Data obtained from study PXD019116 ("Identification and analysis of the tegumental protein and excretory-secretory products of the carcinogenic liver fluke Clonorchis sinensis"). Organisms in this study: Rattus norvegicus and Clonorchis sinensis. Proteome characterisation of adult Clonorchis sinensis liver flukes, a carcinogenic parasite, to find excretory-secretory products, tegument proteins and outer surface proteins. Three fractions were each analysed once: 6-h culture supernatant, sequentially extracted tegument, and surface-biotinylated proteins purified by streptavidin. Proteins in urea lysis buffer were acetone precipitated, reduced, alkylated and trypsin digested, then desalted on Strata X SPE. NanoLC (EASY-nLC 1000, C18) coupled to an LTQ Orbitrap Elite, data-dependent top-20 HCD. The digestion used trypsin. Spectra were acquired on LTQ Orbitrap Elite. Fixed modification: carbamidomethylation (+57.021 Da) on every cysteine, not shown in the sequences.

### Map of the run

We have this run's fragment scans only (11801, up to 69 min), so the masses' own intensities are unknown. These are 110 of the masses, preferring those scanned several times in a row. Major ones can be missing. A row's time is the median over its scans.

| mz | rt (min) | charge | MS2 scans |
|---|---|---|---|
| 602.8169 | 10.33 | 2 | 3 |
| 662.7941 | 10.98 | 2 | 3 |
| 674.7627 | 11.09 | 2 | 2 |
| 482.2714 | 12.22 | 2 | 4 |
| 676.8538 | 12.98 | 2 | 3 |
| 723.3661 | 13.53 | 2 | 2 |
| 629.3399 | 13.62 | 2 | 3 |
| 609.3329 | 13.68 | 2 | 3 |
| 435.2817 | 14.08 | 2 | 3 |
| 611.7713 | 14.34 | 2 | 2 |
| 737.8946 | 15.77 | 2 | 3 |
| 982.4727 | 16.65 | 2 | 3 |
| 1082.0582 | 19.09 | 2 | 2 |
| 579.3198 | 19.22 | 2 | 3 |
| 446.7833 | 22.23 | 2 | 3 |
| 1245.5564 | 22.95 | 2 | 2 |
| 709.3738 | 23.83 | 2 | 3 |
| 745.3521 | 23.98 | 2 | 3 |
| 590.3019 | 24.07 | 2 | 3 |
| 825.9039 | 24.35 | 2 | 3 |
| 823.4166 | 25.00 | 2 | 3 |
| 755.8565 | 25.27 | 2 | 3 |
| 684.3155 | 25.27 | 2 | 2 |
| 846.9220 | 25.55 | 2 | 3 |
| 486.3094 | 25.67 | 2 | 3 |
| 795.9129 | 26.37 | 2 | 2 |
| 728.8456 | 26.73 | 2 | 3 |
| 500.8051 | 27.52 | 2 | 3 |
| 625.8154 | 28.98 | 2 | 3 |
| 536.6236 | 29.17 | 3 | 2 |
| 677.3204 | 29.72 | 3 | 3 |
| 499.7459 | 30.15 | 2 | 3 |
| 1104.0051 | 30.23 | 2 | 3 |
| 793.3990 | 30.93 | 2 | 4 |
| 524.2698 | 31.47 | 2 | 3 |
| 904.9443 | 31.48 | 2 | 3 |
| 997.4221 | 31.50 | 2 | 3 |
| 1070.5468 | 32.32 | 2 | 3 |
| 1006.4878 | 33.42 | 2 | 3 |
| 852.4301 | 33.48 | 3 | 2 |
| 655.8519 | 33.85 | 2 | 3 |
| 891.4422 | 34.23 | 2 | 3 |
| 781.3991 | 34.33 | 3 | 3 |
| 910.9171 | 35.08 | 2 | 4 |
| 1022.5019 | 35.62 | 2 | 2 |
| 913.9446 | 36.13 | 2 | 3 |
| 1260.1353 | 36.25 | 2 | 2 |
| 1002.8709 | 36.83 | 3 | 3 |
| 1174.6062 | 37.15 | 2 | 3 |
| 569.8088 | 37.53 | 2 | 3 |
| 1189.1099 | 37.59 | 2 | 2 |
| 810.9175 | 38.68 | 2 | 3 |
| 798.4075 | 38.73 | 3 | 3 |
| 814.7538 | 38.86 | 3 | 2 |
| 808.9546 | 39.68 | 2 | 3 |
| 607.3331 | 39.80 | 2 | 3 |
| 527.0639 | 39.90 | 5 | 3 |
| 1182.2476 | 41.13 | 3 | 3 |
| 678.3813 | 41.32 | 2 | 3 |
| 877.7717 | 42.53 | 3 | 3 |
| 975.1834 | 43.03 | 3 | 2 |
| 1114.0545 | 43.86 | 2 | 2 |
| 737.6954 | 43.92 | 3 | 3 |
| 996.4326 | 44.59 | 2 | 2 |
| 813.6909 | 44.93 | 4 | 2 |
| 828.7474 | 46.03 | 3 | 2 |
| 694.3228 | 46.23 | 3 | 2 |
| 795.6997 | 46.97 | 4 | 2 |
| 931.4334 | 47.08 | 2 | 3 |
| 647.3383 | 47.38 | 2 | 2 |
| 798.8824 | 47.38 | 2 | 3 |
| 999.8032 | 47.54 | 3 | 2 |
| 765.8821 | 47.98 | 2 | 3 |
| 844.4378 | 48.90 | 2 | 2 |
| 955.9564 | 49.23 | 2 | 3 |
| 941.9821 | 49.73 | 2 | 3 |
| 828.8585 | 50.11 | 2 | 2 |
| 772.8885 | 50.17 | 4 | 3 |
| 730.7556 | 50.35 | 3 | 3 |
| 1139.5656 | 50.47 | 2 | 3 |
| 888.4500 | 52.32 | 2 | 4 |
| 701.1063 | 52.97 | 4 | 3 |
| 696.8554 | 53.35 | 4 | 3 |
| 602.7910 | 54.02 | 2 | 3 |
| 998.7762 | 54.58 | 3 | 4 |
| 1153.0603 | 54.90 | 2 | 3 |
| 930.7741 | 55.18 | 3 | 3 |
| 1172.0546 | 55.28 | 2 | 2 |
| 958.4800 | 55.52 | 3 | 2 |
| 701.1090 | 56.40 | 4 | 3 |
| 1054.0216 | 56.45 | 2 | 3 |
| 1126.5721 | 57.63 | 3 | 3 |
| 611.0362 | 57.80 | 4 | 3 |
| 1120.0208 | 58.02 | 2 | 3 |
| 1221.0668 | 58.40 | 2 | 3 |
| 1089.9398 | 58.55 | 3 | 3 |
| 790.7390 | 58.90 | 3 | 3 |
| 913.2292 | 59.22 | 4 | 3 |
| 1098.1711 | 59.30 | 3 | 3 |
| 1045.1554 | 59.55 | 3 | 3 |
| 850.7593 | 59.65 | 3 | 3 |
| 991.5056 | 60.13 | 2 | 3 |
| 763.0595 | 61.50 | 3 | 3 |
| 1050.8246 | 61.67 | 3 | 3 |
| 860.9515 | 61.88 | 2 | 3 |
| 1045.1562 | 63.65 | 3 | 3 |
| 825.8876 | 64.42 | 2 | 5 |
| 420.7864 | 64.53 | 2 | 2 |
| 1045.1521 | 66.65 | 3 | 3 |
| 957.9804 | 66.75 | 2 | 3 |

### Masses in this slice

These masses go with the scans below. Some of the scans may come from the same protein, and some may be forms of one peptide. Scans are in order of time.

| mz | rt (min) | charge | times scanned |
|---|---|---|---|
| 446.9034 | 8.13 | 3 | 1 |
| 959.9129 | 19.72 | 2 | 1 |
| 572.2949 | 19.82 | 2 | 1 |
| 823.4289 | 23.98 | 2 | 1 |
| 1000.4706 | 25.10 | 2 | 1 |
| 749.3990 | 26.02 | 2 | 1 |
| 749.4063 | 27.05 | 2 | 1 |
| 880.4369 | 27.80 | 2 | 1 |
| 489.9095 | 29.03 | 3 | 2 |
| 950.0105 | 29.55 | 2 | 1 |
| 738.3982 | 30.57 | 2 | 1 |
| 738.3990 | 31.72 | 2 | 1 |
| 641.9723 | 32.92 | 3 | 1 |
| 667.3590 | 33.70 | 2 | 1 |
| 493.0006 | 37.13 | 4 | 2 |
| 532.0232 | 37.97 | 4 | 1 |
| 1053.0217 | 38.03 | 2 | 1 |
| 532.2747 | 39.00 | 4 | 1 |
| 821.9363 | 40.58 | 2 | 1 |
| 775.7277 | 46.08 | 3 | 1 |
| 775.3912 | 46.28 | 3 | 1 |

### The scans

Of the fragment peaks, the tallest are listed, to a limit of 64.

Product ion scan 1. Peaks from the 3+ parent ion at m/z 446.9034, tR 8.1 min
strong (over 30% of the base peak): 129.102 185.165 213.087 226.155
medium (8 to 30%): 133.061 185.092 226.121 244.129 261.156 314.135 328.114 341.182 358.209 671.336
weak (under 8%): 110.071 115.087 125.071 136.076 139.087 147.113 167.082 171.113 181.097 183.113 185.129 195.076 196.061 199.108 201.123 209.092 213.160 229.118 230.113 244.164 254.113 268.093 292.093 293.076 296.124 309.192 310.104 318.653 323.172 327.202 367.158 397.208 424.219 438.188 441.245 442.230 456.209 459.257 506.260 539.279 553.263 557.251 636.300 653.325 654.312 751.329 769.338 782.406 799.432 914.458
Labelled peaks: b2 +DP = 213.09; b5 +PDK = 553.26; b2-H2O = 195.08; a2 = 185.09
Match: DPPDKPTVSQVR, probability 40%; NVMKQIAEYNK as its M+1 isotope, probability 10%

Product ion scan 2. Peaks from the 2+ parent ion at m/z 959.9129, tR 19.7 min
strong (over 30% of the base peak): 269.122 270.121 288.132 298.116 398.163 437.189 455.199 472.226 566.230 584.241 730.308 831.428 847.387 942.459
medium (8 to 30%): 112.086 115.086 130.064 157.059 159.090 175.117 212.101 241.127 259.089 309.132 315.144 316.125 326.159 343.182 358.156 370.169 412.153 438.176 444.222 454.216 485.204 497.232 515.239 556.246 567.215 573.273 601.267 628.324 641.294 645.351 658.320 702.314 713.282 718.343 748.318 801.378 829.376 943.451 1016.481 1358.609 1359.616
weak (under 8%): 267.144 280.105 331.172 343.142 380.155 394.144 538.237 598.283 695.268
Labelled peaks: y1 +R = 175.12; y8 = 658.32; y12 = 1016.48; y16 = 1358.61; b5 = 316.13; y8-NH3 = 641.29; b5-H2O = 298.12; b7-H2O = 412.15; imm(R-NH3) = 112.09; y16+i = 1359.62
Match: SGGGGGGMPGGMPGGFPGSGGGAR, probability 60%

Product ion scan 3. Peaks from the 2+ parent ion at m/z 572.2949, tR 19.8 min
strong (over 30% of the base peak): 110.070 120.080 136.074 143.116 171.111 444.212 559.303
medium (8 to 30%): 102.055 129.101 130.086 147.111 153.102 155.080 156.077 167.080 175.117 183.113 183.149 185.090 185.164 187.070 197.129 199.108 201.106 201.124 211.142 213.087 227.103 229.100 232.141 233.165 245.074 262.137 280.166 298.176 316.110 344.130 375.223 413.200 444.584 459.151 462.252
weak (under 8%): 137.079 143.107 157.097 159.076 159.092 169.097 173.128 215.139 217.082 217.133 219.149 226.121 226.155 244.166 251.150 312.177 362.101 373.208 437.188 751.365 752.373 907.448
Labelled peaks: y1 +K = 147.11; y2 +D = 262.14; y3 +L = 375.22; y4 +S = 462.25; y5 +P = 559.30; b2 +GL = 171.11; y1-H2O = 129.10; y1-NH3 = 130.09; b2-H2O = 153.10; a2 = 143.12; int ADE = 316.11; int EVPS = 413.20; imm(E) = 102.06
Match: GLADEVPSLDK, probability 85%

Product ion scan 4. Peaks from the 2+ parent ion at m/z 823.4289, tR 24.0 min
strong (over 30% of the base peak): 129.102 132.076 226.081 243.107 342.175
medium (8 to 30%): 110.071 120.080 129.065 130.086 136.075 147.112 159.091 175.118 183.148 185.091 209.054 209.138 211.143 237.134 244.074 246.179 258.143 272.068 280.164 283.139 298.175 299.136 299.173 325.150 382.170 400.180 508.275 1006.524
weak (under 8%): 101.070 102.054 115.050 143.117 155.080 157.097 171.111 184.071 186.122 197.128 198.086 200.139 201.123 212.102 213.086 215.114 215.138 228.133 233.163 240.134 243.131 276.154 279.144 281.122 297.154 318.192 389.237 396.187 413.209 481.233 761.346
Labelled peaks: y1 +K = 147.11; y2 +V = 246.18; y4 +FD = 508.28; y9 = 1006.52; b2 +NQ = 243.11; b3 +V = 342.18; b4 +A = 413.21; y1-H2O = 129.10; y1-NH3 = 130.09; b2-NH3 = 226.08; b3-NH3 = 325.15; b4-NH3 = 396.19; a2 = 215.11; int PSNT = 400.18; imm(Q) = 101.07; imm(F) = 120.08
Match: NQVAINPSNTVFDVK, probability 99%

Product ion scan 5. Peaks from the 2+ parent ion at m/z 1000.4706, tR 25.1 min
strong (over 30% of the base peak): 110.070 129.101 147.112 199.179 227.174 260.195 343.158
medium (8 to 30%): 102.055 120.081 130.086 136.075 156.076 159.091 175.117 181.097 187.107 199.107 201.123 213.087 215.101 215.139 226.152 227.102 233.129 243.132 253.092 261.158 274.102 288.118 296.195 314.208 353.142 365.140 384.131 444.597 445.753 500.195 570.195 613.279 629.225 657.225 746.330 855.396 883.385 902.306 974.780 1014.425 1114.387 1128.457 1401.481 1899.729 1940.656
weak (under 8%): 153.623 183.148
Labelled peaks: y1 +K = 147.11; y2 +L = 260.20; b2 +LI = 227.17; b3 +S = 314.21; b7 = 746.33; b8 +H = 883.39; b9 +M = 1014.43; b10 +N = 1128.46; b11²⁺ +P = 613.28; y1-H2O = 129.10; y1-NH3 = 130.09; b3-H2O = 296.20; a2 = 199.18; a8 = 855.40; int SAD = 274.10; int SAE = 288.12; int MDH = 384.13; int PDSAE = 500.20; imm(E) = 102.06; imm(H) = 110.07
Match: LISADMDHMNPDSAEILK, probability 90%

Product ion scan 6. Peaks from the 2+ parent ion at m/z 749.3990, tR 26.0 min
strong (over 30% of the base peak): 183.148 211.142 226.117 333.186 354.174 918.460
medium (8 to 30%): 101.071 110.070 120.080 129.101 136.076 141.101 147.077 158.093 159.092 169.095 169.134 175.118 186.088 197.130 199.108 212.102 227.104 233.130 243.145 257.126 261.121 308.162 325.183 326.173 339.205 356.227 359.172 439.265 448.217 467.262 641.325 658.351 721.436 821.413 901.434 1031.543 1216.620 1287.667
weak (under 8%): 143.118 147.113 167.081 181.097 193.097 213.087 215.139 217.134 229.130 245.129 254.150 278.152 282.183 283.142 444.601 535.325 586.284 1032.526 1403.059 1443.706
Labelled peaks: y1 +R = 175.12; y3 +SA = 333.19; y4 +D = 448.22; y6 +PL = 658.35; y7 +Y = 821.41; y8 +P = 918.46; y9 +L = 1031.54; y11 +GQ = 1216.62; y12 +A = 1287.67; b2 +LP = 211.14; b3 +A = 282.18; b4 +G = 339.21; b5 +Q = 467.26; y1-NH3 = 158.09; y2-NH3 = 229.13; y6-NH3 = 641.33; y8-NH3 = 901.43; a2 = 183.15; a5 = 439.27; int PA-CO = 141.10; int PA = 169.10; int GQ = 186.09; int PAG = 226.12; int PY-CO = 233.13; int AGQ = 257.13; int PY = 261.12; int PLD = 326.17; int PAGQ = 354.17; int PYPLD = 586.28; imm(Q) = 101.07; imm(Y) = 136.08
Match: LPAGQLPYPLDSAR, probability 90%

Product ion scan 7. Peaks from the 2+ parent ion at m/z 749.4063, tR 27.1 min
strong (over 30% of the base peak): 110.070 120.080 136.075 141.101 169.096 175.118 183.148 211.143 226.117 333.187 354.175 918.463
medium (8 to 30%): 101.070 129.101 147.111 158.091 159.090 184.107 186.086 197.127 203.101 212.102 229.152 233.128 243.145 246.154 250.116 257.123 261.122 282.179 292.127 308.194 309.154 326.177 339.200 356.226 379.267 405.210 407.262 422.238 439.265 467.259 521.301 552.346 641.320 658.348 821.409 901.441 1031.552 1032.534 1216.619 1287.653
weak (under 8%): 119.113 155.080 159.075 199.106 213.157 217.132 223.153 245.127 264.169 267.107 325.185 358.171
Same precursor as scan 6. Recurring here: that scan's y1, y3, y6, y7, y8, y9, y11 and y12.
Labelled peaks: y1 +R = 175.12; y2 +A = 246.15; y3 +S = 333.19; y6 +PLD = 658.35; y7 +Y = 821.41; y8 +P = 918.46; y9 +L = 1031.55; y11 +GQ = 1216.62; y12 +A = 1287.65; b2 +LP = 211.14; b3 +A = 282.18; b4 +G = 339.20; b5 +Q = 467.26; y1-NH3 = 158.09; y6-NH3 = 641.32; y8-NH3 = 901.44; b3-H2O = 264.17; a2 = 183.15; a5 = 439.27; int PA-CO = 141.10; int SA = 159.08; int PA = 169.10; int GQ = 186.09; int PAG = 226.12; int PY-CO = 233.13; int AGQ = 257.12; int PY = 261.12; int PAGQ = 354.18; int PYP = 358.17; imm(Q) = 101.07; imm(Y) = 136.08
Match: LPAGQLPYPLDSAR, probability 99%

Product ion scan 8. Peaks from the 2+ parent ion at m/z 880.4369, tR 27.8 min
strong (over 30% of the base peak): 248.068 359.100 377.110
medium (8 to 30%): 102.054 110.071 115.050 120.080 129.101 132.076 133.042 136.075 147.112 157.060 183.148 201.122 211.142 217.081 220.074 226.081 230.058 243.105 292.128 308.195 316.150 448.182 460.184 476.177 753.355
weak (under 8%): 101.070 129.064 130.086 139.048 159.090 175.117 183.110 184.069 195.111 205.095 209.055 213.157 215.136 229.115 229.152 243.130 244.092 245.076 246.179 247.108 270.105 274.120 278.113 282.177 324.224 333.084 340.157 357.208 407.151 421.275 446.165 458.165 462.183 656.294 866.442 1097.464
Labelled peaks: y1 +K = 147.11; y2 +V = 246.18; b2 +NQ = 243.11; b3 +P = 340.16; y1-H2O = 129.10; y1-NH3 = 130.09; y2-NH3 = 229.15; y3-H2O = 357.21; b2-NH3 = 226.08; imm(Q) = 101.07; imm(E) = 102.05; imm(C(cam)) = 133.04; imm(Y) = 136.08
Match: NQPPILCGDLYNEVK, probability 90%

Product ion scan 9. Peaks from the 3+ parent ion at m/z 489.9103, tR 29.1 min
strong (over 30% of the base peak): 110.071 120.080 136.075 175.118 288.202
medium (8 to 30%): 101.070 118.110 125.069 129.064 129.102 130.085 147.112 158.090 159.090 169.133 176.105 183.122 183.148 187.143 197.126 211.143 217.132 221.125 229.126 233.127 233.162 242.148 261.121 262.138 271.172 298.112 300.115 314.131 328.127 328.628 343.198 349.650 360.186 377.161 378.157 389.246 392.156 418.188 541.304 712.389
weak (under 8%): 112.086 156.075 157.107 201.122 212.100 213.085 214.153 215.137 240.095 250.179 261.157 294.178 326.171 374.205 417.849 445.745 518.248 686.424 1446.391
Labelled peaks: nothing assigned
Match: unknown

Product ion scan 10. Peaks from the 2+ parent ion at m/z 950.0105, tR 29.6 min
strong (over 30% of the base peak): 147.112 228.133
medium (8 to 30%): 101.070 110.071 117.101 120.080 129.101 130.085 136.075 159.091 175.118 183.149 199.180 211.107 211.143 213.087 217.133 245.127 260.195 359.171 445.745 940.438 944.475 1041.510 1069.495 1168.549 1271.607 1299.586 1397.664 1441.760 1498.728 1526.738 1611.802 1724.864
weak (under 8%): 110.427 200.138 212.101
Labelled peaks: y1 +K = 147.11; y2 +L = 260.20; y12 = 1441.76; b2 +VQ = 228.13; b3 +M = 359.17; b8 = 944.48; b9 +P = 1041.51; b12 +VQE = 1397.66; b13 +E = 1526.74; y1-H2O = 129.10; y1-NH3 = 130.09; b2-NH3 = 211.11; a2 = 200.14; a13 = 1498.73; imm(Q) = 101.07; imm(W) = 159.09
Match: VQMVSGWRPVQEEILK, probability 99%

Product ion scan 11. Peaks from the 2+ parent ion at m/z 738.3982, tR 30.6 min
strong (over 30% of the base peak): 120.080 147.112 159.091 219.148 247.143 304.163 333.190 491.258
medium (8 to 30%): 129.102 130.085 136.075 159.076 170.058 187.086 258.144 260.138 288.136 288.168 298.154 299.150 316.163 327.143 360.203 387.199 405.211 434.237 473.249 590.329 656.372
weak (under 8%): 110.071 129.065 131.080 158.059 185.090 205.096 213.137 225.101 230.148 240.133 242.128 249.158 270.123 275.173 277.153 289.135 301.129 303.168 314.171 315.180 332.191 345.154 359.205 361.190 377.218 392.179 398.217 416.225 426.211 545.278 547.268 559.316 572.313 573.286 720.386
Labelled peaks: y1 +K = 147.11; y3 +GA = 275.17; y4 +G = 332.19; y7 +GGL = 559.32; y8 +P = 656.37; b2 +LY = 277.15; b3 +D = 392.18; y1-H2O = 129.10; y1-NH3 = 130.09; y3-NH3 = 258.14; b5-H2O = 572.31; a2 = 249.16; imm(Y) = 136.08
Match: LYDVVVMPGGLGGAK, probability 99%

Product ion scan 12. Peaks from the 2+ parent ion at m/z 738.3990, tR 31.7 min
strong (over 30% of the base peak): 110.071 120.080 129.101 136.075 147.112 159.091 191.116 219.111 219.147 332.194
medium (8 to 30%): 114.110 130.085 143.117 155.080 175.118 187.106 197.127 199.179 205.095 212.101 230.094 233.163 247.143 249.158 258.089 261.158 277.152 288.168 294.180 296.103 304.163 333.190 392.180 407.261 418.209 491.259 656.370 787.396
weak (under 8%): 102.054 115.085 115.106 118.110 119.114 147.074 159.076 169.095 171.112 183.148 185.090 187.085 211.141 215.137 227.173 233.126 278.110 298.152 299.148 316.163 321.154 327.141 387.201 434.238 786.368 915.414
The same precursor as scan 11. Recurring here: scan 11's b2, b3, y1, y4 and y8.
Labelled peaks: y1 +K = 147.11; y4 +GGA = 332.19; y8 = 656.37; b2 +LY = 277.15; b3 +D = 392.18; b4 +V = 491.26; y1-H2O = 129.10; y1-NH3 = 130.09; a2 = 249.16; int PGG = 212.10; imm(Y) = 136.08
Match: LYDVVVMPGGLGGAK, probability 90%

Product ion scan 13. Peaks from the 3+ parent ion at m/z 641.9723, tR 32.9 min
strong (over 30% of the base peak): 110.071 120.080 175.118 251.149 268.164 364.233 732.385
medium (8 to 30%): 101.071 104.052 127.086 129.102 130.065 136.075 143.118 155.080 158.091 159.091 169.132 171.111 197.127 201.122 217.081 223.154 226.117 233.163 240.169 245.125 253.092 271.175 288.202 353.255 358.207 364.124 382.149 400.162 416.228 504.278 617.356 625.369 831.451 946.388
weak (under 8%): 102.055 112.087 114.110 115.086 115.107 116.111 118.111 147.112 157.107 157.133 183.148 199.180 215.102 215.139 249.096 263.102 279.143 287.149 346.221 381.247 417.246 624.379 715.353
Labelled peaks: y1 +R = 175.12; y2 +L = 288.20; y3 +E = 417.25; y4 +S = 504.28; y5 +L = 617.36; y6 +D = 732.39; y7 +V = 831.45; y7²⁺ = 416.23; b2 +LG = 171.11; b9 = 946.39; y1-H2O = 157.11; y1-NH3 = 158.09; y2-NH3 = 271.18; y6-NH3 = 715.35; a2 = 143.12; imm(E) = 102.06; imm(M) = 104.05; imm(R-NH3) = 112.09; imm(F) = 120.08
Match: LGMDKNDDGFVDLSELR, probability 99%

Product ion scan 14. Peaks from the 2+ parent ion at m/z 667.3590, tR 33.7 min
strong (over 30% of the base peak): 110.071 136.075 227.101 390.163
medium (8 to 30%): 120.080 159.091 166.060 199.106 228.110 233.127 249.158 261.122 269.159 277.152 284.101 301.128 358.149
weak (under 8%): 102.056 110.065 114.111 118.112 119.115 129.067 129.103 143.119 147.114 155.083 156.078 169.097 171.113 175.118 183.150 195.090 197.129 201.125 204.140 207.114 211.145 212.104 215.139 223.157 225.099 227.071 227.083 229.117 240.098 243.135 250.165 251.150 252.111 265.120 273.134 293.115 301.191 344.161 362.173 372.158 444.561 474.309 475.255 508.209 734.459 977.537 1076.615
Labelled peaks: y1 +R = 175.12; y4 +SIV = 474.31; y6 +LF = 734.46; y8 +NE = 977.54; y9 +V = 1076.62; b2-H2O = 240.10; a1 = 102.06; imm(F) = 120.08
Match: EQVNELFSIVR, probability 45%

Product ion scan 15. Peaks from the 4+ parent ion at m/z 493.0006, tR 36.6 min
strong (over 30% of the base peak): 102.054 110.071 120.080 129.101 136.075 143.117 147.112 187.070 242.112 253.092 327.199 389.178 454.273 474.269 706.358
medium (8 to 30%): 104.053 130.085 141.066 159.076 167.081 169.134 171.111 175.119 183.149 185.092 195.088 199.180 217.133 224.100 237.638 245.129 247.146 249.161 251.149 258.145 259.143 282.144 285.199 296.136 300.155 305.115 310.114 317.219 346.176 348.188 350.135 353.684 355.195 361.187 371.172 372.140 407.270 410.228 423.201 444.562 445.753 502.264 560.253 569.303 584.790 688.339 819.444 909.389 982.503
Labelled peaks: y1 +K = 147.11; y3 +GL = 317.22; y4 +H = 454.27; y5 +D = 569.30; y6 +H = 706.36; y6²⁺ = 353.68; y7 +I = 819.44; y7²⁺ = 410.23; y8 +Y = 982.50; y10²⁺ +GE = 584.79; b2 +FP = 245.13; b4 +SG = 389.18; b5 +I = 502.26; b7 +EG = 688.34; y1-H2O = 129.10; y1-NH3 = 130.09; b4-H2O = 371.17; a2 = 217.13; a4 = 361.19; a5 = 474.27; int GI-CO = 143.12; int EG-CO = 159.08; int PS-H2O = 167.08; int GI = 171.11; int PS = 185.09; int EG = 187.07; int HG = 195.09; int PSG-H2O = 224.10; int PSG = 242.11; int IH = 251.15; int HD = 253.09; int SGI = 258.15; int GIE-H2O = 282.14; int GIE = 300.16; int DHG = 310.11; int GEY = 350.14; int PSGI = 355.20; imm(E) = 102.05; imm(H) = 110.07; imm(F) = 120.08; imm(Y) = 136.08
Match: FPSGIEGLGEYIHDHGLK, probability 99%

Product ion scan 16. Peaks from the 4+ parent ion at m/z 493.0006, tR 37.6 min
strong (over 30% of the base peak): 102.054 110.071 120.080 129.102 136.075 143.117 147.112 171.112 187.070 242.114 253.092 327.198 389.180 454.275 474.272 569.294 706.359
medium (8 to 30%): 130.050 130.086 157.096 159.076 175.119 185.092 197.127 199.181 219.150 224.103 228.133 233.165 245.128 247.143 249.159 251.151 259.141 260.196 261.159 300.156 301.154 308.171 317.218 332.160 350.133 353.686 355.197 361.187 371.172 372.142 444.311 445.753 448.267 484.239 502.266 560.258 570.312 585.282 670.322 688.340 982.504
Same precursor as scan 15. The peaks in common include that scan's b7, y1, y3, y4, y5, y6, y6²⁺ and y8.
Labelled peaks: y1 +K = 147.11; y2 +L = 260.20; y3 +G = 317.22; y4 +H = 454.28; y5 +D = 569.29; y6 +H = 706.36; y6²⁺ = 353.69; y8 +YI = 982.50; b2 +FP = 245.13; b3 +S = 332.16; b4 +G = 389.18; b5 +I = 502.27; b7 +EG = 688.34; y1-H2O = 129.10; y1-NH3 = 130.09; b4-H2O = 371.17; b7-H2O = 670.32; a4 = 361.19; a5 = 474.27; int GI-CO = 143.12; int PS-CO = 157.10; int EG-CO = 159.08; int GI = 171.11; int PS = 185.09; int EG = 187.07; int PSG-H2O = 224.10; int GLG = 228.13; int PSG = 242.11; int IH = 251.15; int HD = 253.09; int GIE = 300.16; int HGL = 308.17; int GEY = 350.13; int PSGI = 355.20; int PSGIE = 484.24; imm(E) = 102.05; imm(H) = 110.07; imm(F) = 120.08; imm(Y) = 136.08
Match: FPSGIEGLGEYIHDHGLK, probability 98%

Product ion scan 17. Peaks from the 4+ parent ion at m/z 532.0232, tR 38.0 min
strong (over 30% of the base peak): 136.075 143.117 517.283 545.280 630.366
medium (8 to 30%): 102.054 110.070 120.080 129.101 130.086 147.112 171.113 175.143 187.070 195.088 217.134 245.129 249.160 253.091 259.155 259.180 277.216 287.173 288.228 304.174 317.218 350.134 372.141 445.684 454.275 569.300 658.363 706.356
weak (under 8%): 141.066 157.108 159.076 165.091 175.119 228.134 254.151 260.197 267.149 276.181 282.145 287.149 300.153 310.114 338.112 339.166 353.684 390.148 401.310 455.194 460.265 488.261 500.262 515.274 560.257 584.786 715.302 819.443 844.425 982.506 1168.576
Against scan 15, the neutral mass is about 156.09 Da heavier. Recurring here: that scan's y3, y4, y5, y6, y6²⁺, y7, y8 and y10²⁺. Shifted by that mass: scan 15's b4 to 545.28 (b5 here), b5 to 658.36 (b6 here), b7 to 844.43 (b8 here).
Labelled peaks: y1 +K = 147.11; y2 +L = 260.20; y3 +G = 317.22; y4 +H = 454.28; y5 +D = 569.30; y6 +H = 706.36; y6²⁺ = 353.68; y7 +I = 819.44; y8 +Y = 982.51; y10 +GE = 1168.58; y10²⁺ = 584.79; b2 +RF = 304.17; b4 +PS = 488.26; b5 +G = 545.28; b6 +I = 658.36; b8 +EG = 844.43; y1-H2O = 129.10; y1-NH3 = 130.09; b2-NH3 = 287.15; a2 = 276.18; a4 = 460.27; a5 = 517.28; a6 = 630.37; int GI-CO = 143.12; int EG-CO = 159.08; int GI = 171.11; int EG = 187.07; int HG = 195.09; int FP-CO = 217.13; int GLG = 228.13; int FP = 245.13; int HD = 253.09; int GIE-H2O = 282.15; int GIE = 300.15; int DHG = 310.11; int GEY = 350.13; int HDH = 390.15; imm(E) = 102.05; imm(H) = 110.07; imm(F) = 120.08; imm(Y) = 136.08
Match: RFPSGIEGLGEYIHDHGLK, probability 99%

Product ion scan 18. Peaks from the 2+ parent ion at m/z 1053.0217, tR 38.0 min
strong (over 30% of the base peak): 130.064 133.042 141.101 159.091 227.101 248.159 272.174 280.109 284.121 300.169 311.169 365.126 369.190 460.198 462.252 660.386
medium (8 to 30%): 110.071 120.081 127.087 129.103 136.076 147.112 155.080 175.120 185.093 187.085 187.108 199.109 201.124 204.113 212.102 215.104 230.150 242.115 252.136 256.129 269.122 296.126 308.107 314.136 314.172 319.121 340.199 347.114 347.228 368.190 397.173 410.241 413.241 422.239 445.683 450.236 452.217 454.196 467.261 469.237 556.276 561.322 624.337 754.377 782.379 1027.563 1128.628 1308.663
Labelled peaks: y1 +K = 147.11; y2 +T = 248.16; y3 +V = 347.23; y4 +D = 462.25; y5 +V = 561.32; y6 +V = 660.39; y10 = 1027.56; y11 +T = 1128.63; b2 +IW = 300.17; b3 +C = 460.20; y1-H2O = 129.10; y2-H2O = 230.15; a2 = 272.17; int TGP = 256.13; int GPN = 269.12; int GPE = 284.12; int PNV = 311.17; int CFG = 365.13; int GPNV = 368.19; imm(F) = 120.08; imm(C(cam)) = 133.04; imm(W) = 159.09
Match: IWCFGPESTGPNVVVDVTK, probability 99%

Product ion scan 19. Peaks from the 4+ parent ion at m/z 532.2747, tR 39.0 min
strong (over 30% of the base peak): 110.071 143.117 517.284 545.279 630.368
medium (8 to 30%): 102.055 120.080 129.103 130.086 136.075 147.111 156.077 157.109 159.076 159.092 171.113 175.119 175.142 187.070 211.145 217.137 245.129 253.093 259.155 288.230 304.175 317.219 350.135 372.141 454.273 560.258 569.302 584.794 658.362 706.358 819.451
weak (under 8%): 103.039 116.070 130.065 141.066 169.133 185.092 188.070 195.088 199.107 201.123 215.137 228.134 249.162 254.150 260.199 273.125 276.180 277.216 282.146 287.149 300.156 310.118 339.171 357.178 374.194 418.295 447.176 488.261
Labelled peaks: y1 +K = 147.11; y2 +L = 260.20; y3 +G = 317.22; y4 +H = 454.27; y5 +D = 569.30; y6 +H = 706.36; y7 +I = 819.45; y10²⁺ +GEY = 584.79; b2 +RF = 304.18; b4 +PS = 488.26; b5 +G = 545.28; b6 +I = 658.36; y1-H2O = 129.10; y1-NH3 = 130.09; b2-NH3 = 287.15; a2 = 276.18; a5 = 517.28; a6 = 630.37; int GI-CO = 143.12; int EG-CO = 159.08; int GI = 171.11; int PS = 185.09; int EG = 187.07; int HG = 195.09; int GLG = 228.13; int FP = 245.13; int HD = 253.09; int GIE = 300.16; int GEY = 350.14; int GIEG = 357.18; imm(E) = 102.06; imm(H) = 110.07; imm(F) = 120.08; imm(Y) = 136.08
Match: RFPSGIEGLGEYIHDHGLK as its M+1 isotope, probability 99%

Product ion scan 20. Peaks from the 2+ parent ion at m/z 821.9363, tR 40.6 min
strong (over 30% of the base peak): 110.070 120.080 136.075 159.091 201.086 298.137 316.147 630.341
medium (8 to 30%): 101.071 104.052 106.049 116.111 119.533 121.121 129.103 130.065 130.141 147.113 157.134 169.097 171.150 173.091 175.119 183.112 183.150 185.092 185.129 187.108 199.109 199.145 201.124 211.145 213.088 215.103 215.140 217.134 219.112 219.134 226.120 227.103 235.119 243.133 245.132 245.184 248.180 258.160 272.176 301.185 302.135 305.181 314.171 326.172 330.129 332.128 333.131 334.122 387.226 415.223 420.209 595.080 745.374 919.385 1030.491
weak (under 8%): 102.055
Labelled peaks: y1 +K = 147.11; y3 +GT = 305.18; y4 +D = 420.21; y6 +PL = 630.34; y7 +D = 745.37; b2 +LS = 201.12; b3 +D = 316.15; b4 +V = 415.22; y1-H2O = 129.10; b2-H2O = 183.11; b3-H2O = 298.14; a4 = 387.23; int SDV = 302.14; int DVV = 314.17; int DPL = 326.17; imm(W) = 159.09
Match: LSDVVVWVDPLDGTK, probability 99%

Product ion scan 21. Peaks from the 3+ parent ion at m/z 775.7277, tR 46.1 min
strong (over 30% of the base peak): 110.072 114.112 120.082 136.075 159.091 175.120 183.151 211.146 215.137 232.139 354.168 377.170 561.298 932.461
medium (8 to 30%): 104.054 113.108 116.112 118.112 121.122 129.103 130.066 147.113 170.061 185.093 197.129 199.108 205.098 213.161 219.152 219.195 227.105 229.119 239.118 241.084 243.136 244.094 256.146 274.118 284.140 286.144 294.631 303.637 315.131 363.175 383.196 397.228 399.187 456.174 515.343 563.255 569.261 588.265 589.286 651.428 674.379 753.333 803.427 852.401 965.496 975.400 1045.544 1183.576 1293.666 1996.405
Labelled peaks: y1 +R = 175.12; y2 +G = 232.14; y5 +TLD = 561.30; y6 +L = 674.38; y7 +E = 803.43; y8 +E = 932.46; y9 +L = 1045.54; b2 +HT = 239.12; b5²⁺ +EHT = 303.64; b6 +F = 753.33; b6²⁺ = 377.17; b7 +V = 852.40; b8 +L = 965.50; b5-H2O²⁺ = 294.63; int GQE = 315.13; imm(H) = 110.07; imm(F) = 120.08
Match: HTEHTFVLGQELEELTLDGR as its M+1 isotope, probability 90%

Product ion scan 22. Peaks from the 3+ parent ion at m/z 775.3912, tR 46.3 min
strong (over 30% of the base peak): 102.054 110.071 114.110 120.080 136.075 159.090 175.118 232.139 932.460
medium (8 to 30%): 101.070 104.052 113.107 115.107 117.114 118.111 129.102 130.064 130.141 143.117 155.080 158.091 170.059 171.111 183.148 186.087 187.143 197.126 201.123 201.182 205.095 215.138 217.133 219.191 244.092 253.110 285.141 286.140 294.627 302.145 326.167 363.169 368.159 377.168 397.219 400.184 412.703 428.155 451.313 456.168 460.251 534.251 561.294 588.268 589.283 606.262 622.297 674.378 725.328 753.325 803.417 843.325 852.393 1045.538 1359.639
Labelled peaks: y1 +R = 175.12; y2 +G = 232.14; y4 +LD = 460.25; y5 +T = 561.29; y6 +L = 674.38; y7 +E = 803.42; y8 +E = 932.46; y9 +L = 1045.54; b3 +HTE = 368.16; b4²⁺ +H = 253.11; b5 +T = 606.26; b6 +F = 753.33; b6²⁺ = 377.17; b7 +V = 852.39; y1-NH3 = 158.09; b5-H2O²⁺ = 294.63; a6 = 725.33; int LG-CO = 143.12; int LG = 171.11; int GQ = 186.09; int LT-CO = 187.14; int LT-H2O = 197.13; int LT = 215.14; int LDG = 286.14; imm(Q) = 101.07; imm(E) = 102.05; imm(H) = 110.07; imm(F) = 120.08
Match: HTEHTFVLGQELEELTLDGR, probability 99%

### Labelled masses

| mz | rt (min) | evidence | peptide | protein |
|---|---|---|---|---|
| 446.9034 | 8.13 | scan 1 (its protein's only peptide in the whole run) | DPPDKPTVSQVR (only a guess) | Ate1, if the peptide is right (rests on one peptide) |
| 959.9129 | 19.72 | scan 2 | SGGGGGGMPGGMPGGFPGSGGGAR (uncertain) | Heat shock cognate 71 kDa protein (A0A3R7EPR5), if the peptide is right |
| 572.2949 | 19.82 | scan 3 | GLADEVPSLDK | Elongation factor 2 (H2KSL0) |
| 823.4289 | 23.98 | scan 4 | NQVAINPSNTVFDVK | a variant or close relative of Heat shock cognate 71 kDa protein (A0A3R7EPR5) |
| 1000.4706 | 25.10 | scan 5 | LISADMDHMNPDSAEILK | Alpha-galactosidase (H2KNV0) |
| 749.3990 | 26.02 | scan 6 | LPAGQLPYPLDSAR | 3'(2'),5'-bisphosphate nucleotidase 1 (A0A8T1M603) |
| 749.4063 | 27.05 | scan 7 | LPAGQLPYPLDSAR | 3'(2'),5'-bisphosphate nucleotidase 1 (A0A8T1M603) |
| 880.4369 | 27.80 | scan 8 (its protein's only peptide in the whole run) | NQPPILCGDLYNEVK | Nuclear migration protein nudC (G7YIX1) (rests on one peptide) |
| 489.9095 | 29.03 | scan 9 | unknown | - |
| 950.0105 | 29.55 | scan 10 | VQMVSGWRPVQEEILK | Alpha-1-macroglobulin (A0A3R7D1G1) |
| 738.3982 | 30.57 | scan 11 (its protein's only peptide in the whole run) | LYDVVVMPGGLGGAK | 4-methyl-5(B-hydroxyethyl)-thiazole monophosphate biosynthesis (H2KSN1) (rests on one peptide) |
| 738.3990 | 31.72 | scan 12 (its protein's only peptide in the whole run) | LYDVVVMPGGLGGAK | 4-methyl-5(B-hydroxyethyl)-thiazole monophosphate biosynthesis (H2KSN1) (rests on one peptide) |
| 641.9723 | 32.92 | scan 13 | LGMDKNDDGFVDLSELR | Tegument antigen (G7YVB2) |
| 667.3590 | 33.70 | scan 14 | EQVNELFSIVR (only a guess) | Alpha-1-macroglobulin (A0A3R7D1G1), if the peptide is right |
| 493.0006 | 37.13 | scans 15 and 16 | FPSGIEGLGEYIHDHGLK | Alpha-galactosidase (H2KNV0) |
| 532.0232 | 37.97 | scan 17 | RFPSGIEGLGEYIHDHGLK | Alpha-galactosidase (H2KNV0) |
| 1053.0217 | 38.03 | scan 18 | IWCFGPESTGPNVVVDVTK | Elongation factor 2 (H2KSL0) |
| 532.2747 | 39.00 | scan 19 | RFPSGIEGLGEYIHDHGLK as its M+1 isotope | Alpha-galactosidase (H2KNV0) |
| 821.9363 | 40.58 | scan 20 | LSDVVVWVDPLDGTK | 3'(2'),5'-bisphosphate nucleotidase 1 (A0A8T1M603) |
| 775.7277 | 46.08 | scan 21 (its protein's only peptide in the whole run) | HTEHTFVLGQELEELTLDGR as its M+1 isotope | Fatty acid-binding protein (A0A8T1MT82) (rests on one peptide) |
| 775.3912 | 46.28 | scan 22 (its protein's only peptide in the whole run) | HTEHTFVLGQELEELTLDGR | Fatty acid-binding protein (A0A8T1MT82) (rests on one peptide) |

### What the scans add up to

- Scans 3 and 18: 2 peptides of Elongation factor 2 (CLF_109644, H2KSL0). These scans cover residues 646-664 and 840-850 of its 855 residues.
- Scans 5, 15, 16, 17 and 19: 3 peptides of Alpha-galactosidase (CLF_100806, H2KNV0). These scans cover residues 106-124 and 291-308 of its 604 residues.
- Scans 6, 7 and 20: 2 peptides of 3'(2'),5'-bisphosphate nucleotidase 1 (CSKR_203046, A0A8T1M603). These scans cover residues 129-143 and 216-229 of its 357 residues.